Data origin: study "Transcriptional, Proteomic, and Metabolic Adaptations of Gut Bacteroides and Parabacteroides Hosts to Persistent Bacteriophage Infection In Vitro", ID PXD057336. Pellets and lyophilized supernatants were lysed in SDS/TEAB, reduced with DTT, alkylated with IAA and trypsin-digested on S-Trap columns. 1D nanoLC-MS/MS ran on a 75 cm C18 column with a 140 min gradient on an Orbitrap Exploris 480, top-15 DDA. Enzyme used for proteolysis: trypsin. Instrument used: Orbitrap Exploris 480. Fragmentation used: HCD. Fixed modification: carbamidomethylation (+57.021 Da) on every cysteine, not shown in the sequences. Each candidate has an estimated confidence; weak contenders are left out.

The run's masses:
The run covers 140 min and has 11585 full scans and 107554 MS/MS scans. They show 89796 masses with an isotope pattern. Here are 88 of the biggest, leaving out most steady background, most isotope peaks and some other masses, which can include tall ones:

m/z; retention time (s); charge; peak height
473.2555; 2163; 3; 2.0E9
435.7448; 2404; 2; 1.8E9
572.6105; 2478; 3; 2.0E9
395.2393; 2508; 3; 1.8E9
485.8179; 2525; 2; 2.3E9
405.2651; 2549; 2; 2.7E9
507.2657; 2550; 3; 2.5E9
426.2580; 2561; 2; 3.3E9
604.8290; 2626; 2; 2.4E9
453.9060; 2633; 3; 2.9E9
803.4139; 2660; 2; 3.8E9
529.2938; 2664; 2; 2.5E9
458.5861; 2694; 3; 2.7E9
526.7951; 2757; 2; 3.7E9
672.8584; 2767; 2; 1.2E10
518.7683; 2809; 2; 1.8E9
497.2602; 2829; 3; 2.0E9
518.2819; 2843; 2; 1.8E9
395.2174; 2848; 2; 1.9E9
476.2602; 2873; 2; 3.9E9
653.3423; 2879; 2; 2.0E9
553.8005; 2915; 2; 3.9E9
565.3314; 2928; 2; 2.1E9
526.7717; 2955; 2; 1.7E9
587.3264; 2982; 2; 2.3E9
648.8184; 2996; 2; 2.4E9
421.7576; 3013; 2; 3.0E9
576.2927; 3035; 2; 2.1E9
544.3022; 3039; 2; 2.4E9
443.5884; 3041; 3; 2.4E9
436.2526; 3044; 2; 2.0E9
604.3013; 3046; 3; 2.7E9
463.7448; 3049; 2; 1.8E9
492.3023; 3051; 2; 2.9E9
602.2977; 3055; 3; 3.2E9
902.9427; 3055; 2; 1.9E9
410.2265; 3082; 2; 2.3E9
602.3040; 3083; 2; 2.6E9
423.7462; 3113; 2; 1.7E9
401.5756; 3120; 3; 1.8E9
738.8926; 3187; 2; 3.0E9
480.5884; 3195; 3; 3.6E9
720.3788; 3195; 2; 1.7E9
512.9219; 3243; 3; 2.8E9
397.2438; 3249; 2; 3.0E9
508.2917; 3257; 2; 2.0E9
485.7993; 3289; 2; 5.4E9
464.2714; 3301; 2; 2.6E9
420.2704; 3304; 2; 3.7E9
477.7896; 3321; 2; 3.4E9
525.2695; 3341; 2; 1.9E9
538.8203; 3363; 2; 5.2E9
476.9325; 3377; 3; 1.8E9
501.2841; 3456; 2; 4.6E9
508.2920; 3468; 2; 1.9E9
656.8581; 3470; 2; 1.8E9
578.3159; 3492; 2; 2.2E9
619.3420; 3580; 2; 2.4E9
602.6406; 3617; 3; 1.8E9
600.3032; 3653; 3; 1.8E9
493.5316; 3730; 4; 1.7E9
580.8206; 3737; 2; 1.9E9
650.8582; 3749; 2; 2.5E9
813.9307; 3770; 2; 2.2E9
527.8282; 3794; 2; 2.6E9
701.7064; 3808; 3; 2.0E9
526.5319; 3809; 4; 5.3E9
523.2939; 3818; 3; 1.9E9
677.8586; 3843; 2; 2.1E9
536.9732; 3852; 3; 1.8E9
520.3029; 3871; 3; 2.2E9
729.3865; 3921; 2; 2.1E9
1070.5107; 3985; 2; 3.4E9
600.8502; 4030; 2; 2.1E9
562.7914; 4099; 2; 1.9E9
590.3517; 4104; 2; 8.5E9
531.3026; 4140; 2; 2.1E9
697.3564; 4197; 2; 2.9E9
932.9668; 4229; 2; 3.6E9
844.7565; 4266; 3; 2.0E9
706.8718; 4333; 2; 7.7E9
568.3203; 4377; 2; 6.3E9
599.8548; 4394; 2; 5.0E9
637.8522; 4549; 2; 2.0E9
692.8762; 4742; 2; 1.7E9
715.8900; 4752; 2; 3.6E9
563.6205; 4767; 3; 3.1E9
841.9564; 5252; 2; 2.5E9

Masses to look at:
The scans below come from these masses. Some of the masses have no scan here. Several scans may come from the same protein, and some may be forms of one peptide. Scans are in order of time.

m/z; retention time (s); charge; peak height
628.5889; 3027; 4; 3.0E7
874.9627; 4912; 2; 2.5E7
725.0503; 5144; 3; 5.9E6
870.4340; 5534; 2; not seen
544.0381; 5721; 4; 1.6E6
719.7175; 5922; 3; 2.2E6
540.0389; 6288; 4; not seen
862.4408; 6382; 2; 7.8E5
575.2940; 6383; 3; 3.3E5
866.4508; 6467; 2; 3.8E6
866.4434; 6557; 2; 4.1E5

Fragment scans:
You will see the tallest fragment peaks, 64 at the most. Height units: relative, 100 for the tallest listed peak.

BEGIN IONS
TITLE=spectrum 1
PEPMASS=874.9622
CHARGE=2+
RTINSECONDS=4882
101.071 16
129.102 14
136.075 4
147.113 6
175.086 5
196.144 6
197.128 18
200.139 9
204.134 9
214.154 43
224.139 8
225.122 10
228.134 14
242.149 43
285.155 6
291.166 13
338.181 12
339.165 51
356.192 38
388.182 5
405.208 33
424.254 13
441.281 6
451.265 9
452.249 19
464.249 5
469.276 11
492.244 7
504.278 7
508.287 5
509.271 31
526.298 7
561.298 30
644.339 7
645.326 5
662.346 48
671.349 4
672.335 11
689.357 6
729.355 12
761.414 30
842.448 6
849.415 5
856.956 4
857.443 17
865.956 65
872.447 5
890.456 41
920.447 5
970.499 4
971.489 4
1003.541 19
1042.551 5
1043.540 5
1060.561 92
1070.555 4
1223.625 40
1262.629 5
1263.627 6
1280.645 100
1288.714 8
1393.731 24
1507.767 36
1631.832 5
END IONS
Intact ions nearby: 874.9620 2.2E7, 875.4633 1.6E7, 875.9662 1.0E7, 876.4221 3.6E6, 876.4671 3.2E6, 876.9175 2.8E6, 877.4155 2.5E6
Peptide candidates:
#1 QLNLGYGLEVTGVNSGK, 99%
Source protein: PDZ domain-containing protein (DWW10_21410, A0A412XUF4, Bacteroides intestinalis)
What each peak is: y13+ (1280.645), y11+ (1060.561), precursor-H2O++ (865.956), b3-NH3+ (339.165), y7+ (662.346), b2+ (242.149), a2+ (214.154), y9+ (890.456), y12+ (1223.625), b3+ (356.192), y15+ (1507.767), y4+ (405.208), b5-NH3+ (509.271), y8+ (761.414), y6+ (561.298), y14+ (1393.731), b4-NH3+ (452.249), y10+ (1003.541), a1+ (101.071), y1-H2O+ (129.102), int LN (228.134), y3+ (291.166), b7-NH3+ (729.355), b3-H2O+ (338.181), b4+ (469.276), b6-NH3+ (672.335), b2-NH3+ (225.122), y2+ (204.134), int LN-CO (200.139), b4-H2O+ (451.265), b2-H2O+ (224.139), y5+ (504.278), y7-H2O+ (644.339), b5+ (526.298), y1+ (147.113), int NLG (285.155), a4+ (441.281), b6+ (689.357), y13-NH3+ (1263.627), b5-H2O+ (508.287), y4-NH3+ (388.182), y9-H2O+ (872.447), y11-H2O+ (1042.551), y11-NH3+ (1043.540), y13-H2O+ (1262.629), imm Y (136.075), b9-NH3+ (971.489), b10-NH3+ (1070.555), b6-H2O+ (671.349), b9-H2O+ (970.499)

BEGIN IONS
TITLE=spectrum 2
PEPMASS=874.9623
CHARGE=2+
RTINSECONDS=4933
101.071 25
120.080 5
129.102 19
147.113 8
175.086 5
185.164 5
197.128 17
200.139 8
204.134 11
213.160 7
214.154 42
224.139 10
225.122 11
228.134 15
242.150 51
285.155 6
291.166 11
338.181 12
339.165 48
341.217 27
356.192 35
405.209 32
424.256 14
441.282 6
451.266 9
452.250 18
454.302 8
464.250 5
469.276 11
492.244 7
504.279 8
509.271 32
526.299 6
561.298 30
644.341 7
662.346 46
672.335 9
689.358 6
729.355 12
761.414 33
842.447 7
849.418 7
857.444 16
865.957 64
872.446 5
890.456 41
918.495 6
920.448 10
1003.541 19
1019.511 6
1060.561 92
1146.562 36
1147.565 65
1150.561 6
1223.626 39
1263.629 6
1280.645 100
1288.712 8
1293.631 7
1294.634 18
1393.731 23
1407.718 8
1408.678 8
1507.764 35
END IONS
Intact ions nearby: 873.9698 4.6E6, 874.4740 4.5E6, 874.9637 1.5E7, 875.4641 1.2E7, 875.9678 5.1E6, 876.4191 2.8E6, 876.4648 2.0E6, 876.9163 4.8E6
Same precursor as scan 1. Shared peaks include that scan's y8+, y9+, y10+, y11+, y12+, y13+, y14+ and y15+.
Peptide candidates:
#1 QLNLGYGLEVTGVNSGK, 99%
Source protein: PDZ domain-containing protein (DWW10_21410, A0A412XUF4, Bacteroides intestinalis)
What each peak is: y13+ (1280.645), y11+ (1060.561), precursor-H2O++ (865.957), b2+ (242.150), b3-NH3+ (339.165), y7+ (662.346), a2+ (214.154), y9+ (890.456), y12+ (1223.626), b3+ (356.192), y15+ (1507.764), y8+ (761.414), y4+ (405.209), b5-NH3+ (509.271), y6+ (561.298), a1+ (101.071), y14+ (1393.731), y1-H2O+ (129.102), y10+ (1003.541), b4-NH3+ (452.250), int LN (228.134), b7-NH3+ (729.355), b3-H2O+ (338.181), b2-NH3+ (225.122), y3+ (291.166), y2+ (204.134), b4+ (469.276), b2-H2O+ (224.139), b6-NH3+ (672.335), b4-H2O+ (451.266), y1+ (147.113), int LN-CO (200.139), y5+ (504.279), y7-H2O+ (644.341), b8-NH3+ (842.447), a4+ (441.282), int NLG (285.155), b6+ (689.358), y13-NH3+ (1263.629), b5+ (526.299), y9-H2O+ (872.446)
Apparently also in the isolation window: VLQLFPSTEAGNTLEK (2+), giving b2+ (213.160), b3+ (341.217), b4+ (454.302), y11+ (1146.562), y12+ (1293.631)

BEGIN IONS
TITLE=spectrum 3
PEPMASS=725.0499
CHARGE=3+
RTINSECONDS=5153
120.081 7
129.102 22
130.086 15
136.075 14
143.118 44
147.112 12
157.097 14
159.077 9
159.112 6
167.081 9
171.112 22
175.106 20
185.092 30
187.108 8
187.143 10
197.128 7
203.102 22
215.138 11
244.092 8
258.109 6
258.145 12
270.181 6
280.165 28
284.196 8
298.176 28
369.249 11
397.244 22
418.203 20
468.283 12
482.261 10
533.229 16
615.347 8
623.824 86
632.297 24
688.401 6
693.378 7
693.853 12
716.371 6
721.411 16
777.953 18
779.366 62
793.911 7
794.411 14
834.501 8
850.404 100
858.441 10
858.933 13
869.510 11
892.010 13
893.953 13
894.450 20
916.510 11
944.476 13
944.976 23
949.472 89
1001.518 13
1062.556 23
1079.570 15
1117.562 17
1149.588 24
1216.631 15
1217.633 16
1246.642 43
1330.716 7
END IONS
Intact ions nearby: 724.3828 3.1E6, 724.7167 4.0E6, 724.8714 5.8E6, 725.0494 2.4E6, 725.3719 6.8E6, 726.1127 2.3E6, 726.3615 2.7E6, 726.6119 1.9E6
Peptide candidates:
#1 DAGM[Oxidation]DILGAAFRPIPDELKK, 90%
Source protein: PDZ domain-containing protein (DWW10_21410, A0A412XUF4, Bacteroides intestinalis)
What each peak is: y1-H2O+ (129.102), y14++ (777.953), y13++ (721.411), y1-NH3+ (130.086), y16++ (892.010), y1+ (147.112), a2+ (159.077), b3+ (244.092), y15++ (834.501), imm F (120.081)
Apparently also in the isolation window: TTPSIVAFVDGGER (2+), giving b2+ (203.102), y4+ (418.203), y5+ (533.229), y6+ (632.297), y7+ (779.366), y8+ (850.404), b9+ (916.510), y9+ (949.472), y10+ (1062.556), y11+ (1149.588), y12+ (1246.642)

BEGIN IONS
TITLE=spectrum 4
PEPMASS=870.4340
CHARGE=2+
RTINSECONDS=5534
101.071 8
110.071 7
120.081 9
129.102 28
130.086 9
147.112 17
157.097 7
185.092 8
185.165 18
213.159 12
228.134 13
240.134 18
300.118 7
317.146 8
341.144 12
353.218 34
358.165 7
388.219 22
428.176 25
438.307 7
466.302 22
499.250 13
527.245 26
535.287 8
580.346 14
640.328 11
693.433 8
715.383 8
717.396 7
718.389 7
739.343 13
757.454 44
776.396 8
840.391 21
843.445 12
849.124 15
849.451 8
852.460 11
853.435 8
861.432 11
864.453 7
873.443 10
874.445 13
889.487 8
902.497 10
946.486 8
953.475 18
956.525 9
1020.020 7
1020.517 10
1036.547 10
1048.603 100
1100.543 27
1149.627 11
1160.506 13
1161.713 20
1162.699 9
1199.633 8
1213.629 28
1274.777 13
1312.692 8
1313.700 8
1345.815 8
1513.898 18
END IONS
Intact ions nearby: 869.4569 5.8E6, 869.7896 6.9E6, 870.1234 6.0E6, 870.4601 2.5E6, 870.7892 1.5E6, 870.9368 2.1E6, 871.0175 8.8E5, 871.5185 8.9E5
Peptide candidates:
#1 SPDQVLFITGM[Oxidation]FPSGK, 99%
Source protein: PDZ domain-containing protein (DWW10_21410, A0A412XUF4, Bacteroides intestinalis)
What each peak is: y11+ (1213.629), y1-H2O+ (129.102), y10+ (1100.543), b5+ (527.245), b4+ (428.176), y4+ (388.219), y8+ (840.391), y9+ (953.475), y1+ (147.112), a5+ (499.250), y7+ (739.343), int PDQ (341.144), b6+ (640.328), y11-CH4SO+ (1149.627), precursor-H2O++ (861.432), y10-CH4SO+ (1036.547), imm F (120.081), y1-NH3+ (130.086), y5+ (535.287), y8-CH4SO+ (776.396), y12+ 13C (1313.700), b2+ (185.092), imm Q (101.071), y12+ (1312.692), a2+ (157.097), b3+ (300.118)
Apparently also in the isolation window: GAVPAALIPVSIKDYVK (2+), giving b3+ (228.134), b7+ (580.346), b8+ (693.433), y9+ (1048.603), y11+ (1274.777), y12+ (1345.815), y14+ (1513.898)

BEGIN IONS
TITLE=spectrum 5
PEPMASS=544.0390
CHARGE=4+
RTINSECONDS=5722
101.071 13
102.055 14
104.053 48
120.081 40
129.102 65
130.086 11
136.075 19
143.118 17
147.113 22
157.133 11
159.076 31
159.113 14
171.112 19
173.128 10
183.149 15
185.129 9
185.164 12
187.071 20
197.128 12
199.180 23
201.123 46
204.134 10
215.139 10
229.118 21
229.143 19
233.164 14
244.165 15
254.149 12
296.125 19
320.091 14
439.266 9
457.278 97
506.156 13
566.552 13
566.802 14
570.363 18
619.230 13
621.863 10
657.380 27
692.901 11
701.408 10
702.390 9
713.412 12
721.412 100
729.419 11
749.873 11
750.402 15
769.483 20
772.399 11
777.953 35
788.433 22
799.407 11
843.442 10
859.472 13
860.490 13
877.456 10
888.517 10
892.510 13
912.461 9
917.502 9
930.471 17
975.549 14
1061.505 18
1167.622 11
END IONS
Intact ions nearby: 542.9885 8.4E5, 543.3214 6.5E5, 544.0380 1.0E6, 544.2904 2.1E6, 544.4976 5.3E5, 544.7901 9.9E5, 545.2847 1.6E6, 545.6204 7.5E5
Same neutral mass as scan 3, at another charge, but 9 min later. Shared peaks include scan 3's y1+, y13++ and y14++.
Peptide candidates:
#1 DAGM[Oxidation]DILGAAFRPIPDELKK, 90%
Source protein: PDZ domain-containing protein (DWW10_21410, A0A412XUF4, Bacteroides intestinalis)
What each peak is: y13++ (721.412), y1-H2O+ (129.102), imm M (104.053), imm F (120.081), y14++ (777.953), a2+ (159.076), y11++ (657.380), y1+ (147.113), b2+ (187.071), int GM[Oxidation]D (320.091), imm E (102.055), b5+ (506.156), y6+ (729.419), y1-NH3+ (130.086), y12++ (692.901), y10++ (621.863)
Apparently also in the isolation window: MGNLKDLASMIPGVGK (3+), giving y2+ (204.134), y5+ (457.278), y6+ (570.363), b7+ (772.399), y8+ (788.433), b8+ (843.442), y9+ (859.472), b9+ (930.471), b10+ (1061.505)

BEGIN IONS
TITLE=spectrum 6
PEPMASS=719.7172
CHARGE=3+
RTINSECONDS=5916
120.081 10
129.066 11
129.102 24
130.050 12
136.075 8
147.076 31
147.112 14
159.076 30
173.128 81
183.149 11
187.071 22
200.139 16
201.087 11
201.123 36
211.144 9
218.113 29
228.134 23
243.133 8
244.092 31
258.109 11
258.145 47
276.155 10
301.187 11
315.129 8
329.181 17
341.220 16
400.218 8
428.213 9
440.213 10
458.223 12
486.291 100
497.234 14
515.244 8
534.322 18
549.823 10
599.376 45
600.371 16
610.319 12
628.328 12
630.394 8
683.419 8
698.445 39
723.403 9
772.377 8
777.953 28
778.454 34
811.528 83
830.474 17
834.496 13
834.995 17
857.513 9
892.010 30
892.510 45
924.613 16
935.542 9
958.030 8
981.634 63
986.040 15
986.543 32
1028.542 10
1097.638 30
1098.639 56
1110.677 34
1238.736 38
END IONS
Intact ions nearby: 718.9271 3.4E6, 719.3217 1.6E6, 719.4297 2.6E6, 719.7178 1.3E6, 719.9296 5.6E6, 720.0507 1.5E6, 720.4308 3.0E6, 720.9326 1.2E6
Against scan 5, the neutral mass is about 16.00 Da lighter. Shared peaks include that scan's b2+, y1+ and y14++.
Peptide candidates:
#1 DAGMDILGAAFRPIPDELKK, 90%
Source protein: PDZ domain-containing protein (DWW10_21410, A0A412XUF4, Bacteroides intestinalis)
What each peak is: y16++ 13C (892.510), y14++ 13C (778.454), y18++ 13C (986.543), b3+ (244.092), a2+ (159.076), y16++ (892.010), y14++ (777.953), y1-H2O+ (129.102), b2+ (187.071), y15++ 13C (834.995), y18++ (986.040), y1+ (147.112), y15++ (834.496), imm F (120.081)
Apparently also in the isolation window: SLGAEGILVLPIEK (2+), giving b2+ (201.123), b3+ (258.145), y2+ (276.155), b4+ (329.181), b5+ (458.223), y4+ (486.291), b6+ (515.244), y5+ (599.376), b7+ (628.328), y6+ (698.445), y7+ (811.528), y8+ (924.613), y9+ (981.634), y10+ (1110.677), y12+ (1238.736)

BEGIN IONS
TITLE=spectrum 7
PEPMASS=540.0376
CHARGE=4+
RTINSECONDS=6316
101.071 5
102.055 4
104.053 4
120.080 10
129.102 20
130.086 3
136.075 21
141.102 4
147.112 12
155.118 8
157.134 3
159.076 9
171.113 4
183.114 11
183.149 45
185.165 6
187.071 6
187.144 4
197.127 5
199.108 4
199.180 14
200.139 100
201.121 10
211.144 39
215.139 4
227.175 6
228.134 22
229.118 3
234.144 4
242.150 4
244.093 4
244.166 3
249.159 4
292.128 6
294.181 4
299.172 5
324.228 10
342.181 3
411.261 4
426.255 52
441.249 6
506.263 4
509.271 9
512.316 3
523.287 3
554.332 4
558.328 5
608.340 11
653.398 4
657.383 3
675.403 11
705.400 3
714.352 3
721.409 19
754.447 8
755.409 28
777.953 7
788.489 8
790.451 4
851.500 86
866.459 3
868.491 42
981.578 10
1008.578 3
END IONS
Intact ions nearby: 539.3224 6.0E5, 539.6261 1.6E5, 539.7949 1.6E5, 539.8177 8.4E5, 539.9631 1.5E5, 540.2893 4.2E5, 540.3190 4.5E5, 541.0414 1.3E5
The same neutral mass as scan 6, at another charge, but 7 min later. Shared peaks include scan 6's b2+, b3+, y1+ and y14++.
Peptide candidates:
#1 DAGMDILGAAFRPIPDELKK, 90%
Source protein: PDZ domain-containing protein (DWW10_21410, A0A412XUF4, Bacteroides intestinalis)
What each peak is: y1-H2O+ (129.102), y13++ (721.409), y1+ (147.112), imm F (120.080), a2+ (159.076), y14++ (777.953), b2+ (187.071), imm M (104.053), imm E (102.055), b3+ (244.093), y11++ (657.383), y1-NH3+ (130.086)
Apparently also in the isolation window: NIPTVLFFK (2+), giving b2+ (228.134), y2+ (294.181), y3+ (441.249), y4+ (554.332), y5+ (653.398), y6+ (754.447), y7+ (851.500)

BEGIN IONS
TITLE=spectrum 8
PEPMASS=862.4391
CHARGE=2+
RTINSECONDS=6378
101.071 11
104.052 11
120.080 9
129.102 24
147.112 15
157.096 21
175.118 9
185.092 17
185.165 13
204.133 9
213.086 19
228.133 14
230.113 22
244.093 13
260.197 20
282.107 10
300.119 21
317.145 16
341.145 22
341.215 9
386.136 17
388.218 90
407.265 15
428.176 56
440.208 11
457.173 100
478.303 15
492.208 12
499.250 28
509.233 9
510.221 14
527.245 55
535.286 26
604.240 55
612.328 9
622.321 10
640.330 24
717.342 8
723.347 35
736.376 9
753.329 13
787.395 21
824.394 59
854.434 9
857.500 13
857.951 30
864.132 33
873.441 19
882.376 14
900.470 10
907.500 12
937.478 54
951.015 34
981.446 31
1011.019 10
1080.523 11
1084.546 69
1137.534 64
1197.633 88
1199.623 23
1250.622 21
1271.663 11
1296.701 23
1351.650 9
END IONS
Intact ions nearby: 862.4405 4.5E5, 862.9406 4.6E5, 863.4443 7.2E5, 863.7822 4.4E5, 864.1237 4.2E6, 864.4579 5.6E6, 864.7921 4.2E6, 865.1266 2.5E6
Compared with scan 4, this peptide measures about 15.99 Da lighter. Recurring here: that scan's b2+, b3+, b4+, b5+, b6+, y1+, y4+ and y5+. Shifted by that mass: that scan's y7+ to 723.347, y8+ to 824.394, y9+ to 937.478, y10+ to 1084.546, y11+ to 1197.633.
Peptide candidates:
#1 SPDQVLFITGMFPSGK, 99%
Source protein: PDZ domain-containing protein (DWW10_21410, A0A412XUF4, Bacteroides intestinalis)
What each peak is: y4+ (388.218), y11+ (1197.633), y10+ (1084.546), y8+ (824.394), b4+ (428.176), b5+ (527.245), y9+ (937.478), y7+ (723.347), a5+ (499.250), y5+ (535.286), y1-H2O+ (129.102), b6+ (640.330), y12+ (1296.701), int PDQ (341.145), b3+ (300.119), a2+ (157.096), b7+ (787.395), int PD (213.086), b2+ (185.092), y1+ (147.112), int QV (228.133), b5-NH3+ (510.221), int DQ (244.093), imm M (104.052), imm Q (101.071), b6-H2O+ (622.321), b8+ (900.470), b3-H2O+ (282.107), y2+ (204.133), b5-H2O+ (509.233), int QVL (341.215), imm F (120.080)

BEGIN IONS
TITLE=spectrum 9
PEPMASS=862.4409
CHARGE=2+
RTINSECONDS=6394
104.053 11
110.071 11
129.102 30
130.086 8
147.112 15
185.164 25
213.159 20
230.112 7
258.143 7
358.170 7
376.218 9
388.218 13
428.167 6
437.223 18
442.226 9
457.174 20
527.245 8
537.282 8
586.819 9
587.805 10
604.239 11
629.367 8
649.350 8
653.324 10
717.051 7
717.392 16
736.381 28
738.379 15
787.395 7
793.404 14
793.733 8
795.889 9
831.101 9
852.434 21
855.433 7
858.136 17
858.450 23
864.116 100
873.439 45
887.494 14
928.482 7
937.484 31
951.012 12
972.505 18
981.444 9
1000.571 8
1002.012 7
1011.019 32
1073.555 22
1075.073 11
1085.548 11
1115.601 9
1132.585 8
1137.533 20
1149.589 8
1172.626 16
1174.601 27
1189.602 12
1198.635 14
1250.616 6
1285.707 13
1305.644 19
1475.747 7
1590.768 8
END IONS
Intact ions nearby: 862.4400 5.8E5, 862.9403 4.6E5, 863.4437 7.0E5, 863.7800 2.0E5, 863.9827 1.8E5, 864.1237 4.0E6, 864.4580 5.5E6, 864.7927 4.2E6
Same precursor as scan 8 and at about the same time. Shared peaks include that scan's b5+, b7+, y1+, y4+ and y9+.
Peptide candidates:
#1 SPDQVLFITGMFPSGK, 90%
Source protein: PDZ domain-containing protein (DWW10_21410, A0A412XUF4, Bacteroides intestinalis)
What each peak is: y9+ (937.484), y1-H2O+ (129.102), y1+ (147.112), y4+ (388.218), imm M (104.053), b5+ (527.245), y1-NH3+ (130.086), b7+ (787.395)

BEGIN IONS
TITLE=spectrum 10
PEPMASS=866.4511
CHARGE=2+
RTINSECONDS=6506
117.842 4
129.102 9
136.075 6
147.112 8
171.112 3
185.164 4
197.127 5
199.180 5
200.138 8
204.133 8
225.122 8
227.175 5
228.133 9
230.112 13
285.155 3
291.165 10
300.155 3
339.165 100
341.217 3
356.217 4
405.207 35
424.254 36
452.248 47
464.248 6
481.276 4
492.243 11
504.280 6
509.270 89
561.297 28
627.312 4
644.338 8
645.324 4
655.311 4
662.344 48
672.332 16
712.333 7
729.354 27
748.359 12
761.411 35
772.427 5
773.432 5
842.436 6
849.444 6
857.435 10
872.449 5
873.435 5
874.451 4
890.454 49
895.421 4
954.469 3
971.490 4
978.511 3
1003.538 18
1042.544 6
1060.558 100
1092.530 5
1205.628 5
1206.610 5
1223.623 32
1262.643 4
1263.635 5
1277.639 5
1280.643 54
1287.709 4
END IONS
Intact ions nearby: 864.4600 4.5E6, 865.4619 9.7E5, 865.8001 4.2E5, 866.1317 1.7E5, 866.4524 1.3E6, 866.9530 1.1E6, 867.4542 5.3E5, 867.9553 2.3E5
Relative to scan 1, the neutral mass is about 17.02 Da lighter. Shared peaks include that scan's y6+, y7+, y8+, y9+, y10+, y11+, y12+ and y13+. Moved by the same mass: that scan's b2+ to 225.122, b3+ to 339.165, b4+ to 452.248, b5+ to 509.270, b6+ to 672.332.
Peptide candidates:
#1 [Gln->pyro-Glu]-QLNLGYGLEVTGVNSGK, 99%
Source protein: PDZ domain-containing protein (DWW10_21410, A0A412XUF4, Bacteroides intestinalis)
What each peak is: b3+ (339.165), y11+ (1060.558), b5+ (509.270), y13+ (1280.643), y9+ (890.454), y7+ (662.344), b4+ (452.248), a4+ (424.254), y4+ (405.207), y8+ (761.411), y12+ (1223.623), y6+ (561.297), b7+ (729.354), y10+ (1003.538), b6+ (672.332), b5-NH3+ (492.243), y3+ (291.165), precursor-H2O++ (857.435), int LN (228.133), y1-H2O+ (129.102), y7-H2O+ (644.338), b2+ (225.122), y1+ (147.112), y2+ (204.133), int LN-CO (200.138), b7-NH3+ (712.333), b8+ (842.436), imm Y (136.075), y5+ (504.280), y11-H2O+ (1042.544), y9-NH3+ (873.435), a2+ (197.127), y9-H2O+ (872.449), b6-NH3+ (655.311), y7-NH3+ (645.324), a5+ (481.276), y13-H2O+ (1262.643), int GLE (300.155), int LNL (341.217), int LG (171.112), int NLG (285.155)

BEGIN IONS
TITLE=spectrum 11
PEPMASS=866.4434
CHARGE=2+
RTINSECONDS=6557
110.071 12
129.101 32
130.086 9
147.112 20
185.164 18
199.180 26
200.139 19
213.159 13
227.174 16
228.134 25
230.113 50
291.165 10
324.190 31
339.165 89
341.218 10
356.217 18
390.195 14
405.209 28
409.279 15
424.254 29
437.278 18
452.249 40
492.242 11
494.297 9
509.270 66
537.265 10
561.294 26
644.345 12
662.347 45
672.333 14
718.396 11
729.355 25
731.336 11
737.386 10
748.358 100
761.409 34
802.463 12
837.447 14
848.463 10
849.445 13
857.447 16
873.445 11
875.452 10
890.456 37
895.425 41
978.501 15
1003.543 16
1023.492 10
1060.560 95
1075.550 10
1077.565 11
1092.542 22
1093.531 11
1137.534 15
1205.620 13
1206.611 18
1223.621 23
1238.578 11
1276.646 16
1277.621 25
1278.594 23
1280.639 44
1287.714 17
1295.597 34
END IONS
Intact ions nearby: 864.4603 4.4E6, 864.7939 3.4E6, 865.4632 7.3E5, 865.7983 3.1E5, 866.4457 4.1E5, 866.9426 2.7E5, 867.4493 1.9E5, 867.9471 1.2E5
The same precursor as scan 10. Recurring here: scan 10's y6+, y7+, y8+, y9+, y10+, y11+, y12+ and y13+.
Peptide candidates:
#1 [Gln->pyro-Glu]-QLNLGYGLEVTGVNSGK, 90%
Source protein: PDZ domain-containing protein (DWW10_21410, A0A412XUF4, Bacteroides intestinalis)
What each peak is: y11+ (1060.560), b3+ (339.165), b5+ (509.270), y7+ (662.347), y13+ (1280.639), b4+ (452.249), y9+ (890.456), y8+ (761.409), y1-H2O+ (129.101), a4+ (424.254), y4+ (405.209), y6+ (561.294), int LN (228.134), b7+ (729.355), y12+ (1223.621), y1+ (147.112), int LN-CO (200.139), precursor-H2O++ (857.447), y10+ (1003.543), b6+ (672.333), y12-H2O+ (1205.620), b5-NH3+ (492.242), y3+ (291.165), int LNL (341.218), y1-NH3+ (130.086)

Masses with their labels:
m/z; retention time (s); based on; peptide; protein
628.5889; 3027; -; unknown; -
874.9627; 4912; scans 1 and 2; QLNLGYGLEVTGVNSGK; PDZ domain-containing protein (A0A412XUF4)
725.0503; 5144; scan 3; DAGM[Oxidation]DILGAAFRPIPDELKK; PDZ domain-containing protein (A0A412XUF4)
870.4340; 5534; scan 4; SPDQVLFITGM[Oxidation]FPSGK; PDZ domain-containing protein (A0A412XUF4)
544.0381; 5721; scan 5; DAGM[Oxidation]DILGAAFRPIPDELKK; PDZ domain-containing protein (A0A412XUF4)
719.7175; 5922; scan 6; DAGMDILGAAFRPIPDELKK; PDZ domain-containing protein (A0A412XUF4)
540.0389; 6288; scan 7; DAGMDILGAAFRPIPDELKK; PDZ domain-containing protein (A0A412XUF4)
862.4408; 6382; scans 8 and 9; SPDQVLFITGMFPSGK; PDZ domain-containing protein (A0A412XUF4)
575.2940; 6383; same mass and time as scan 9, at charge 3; SPDQVLFITGMFPSGK; PDZ domain-containing protein (A0A412XUF4)
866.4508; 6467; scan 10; [Gln->pyro-Glu]-QLNLGYGLEVTGVNSGK; PDZ domain-containing protein (A0A412XUF4)
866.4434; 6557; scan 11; [Gln->pyro-Glu]-QLNLGYGLEVTGVNSGK; PDZ domain-containing protein (A0A412XUF4)

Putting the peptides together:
- Scans 1, 2, 3, 4, 5, 6, 7, 8, 9, 10 and 11: 3 peptides of PDZ domain-containing protein (DWW10_21410, A0A412XUF4, Bacteroides intestinalis). These scans cover residues 426-462 and 498-513 of its 524 residues.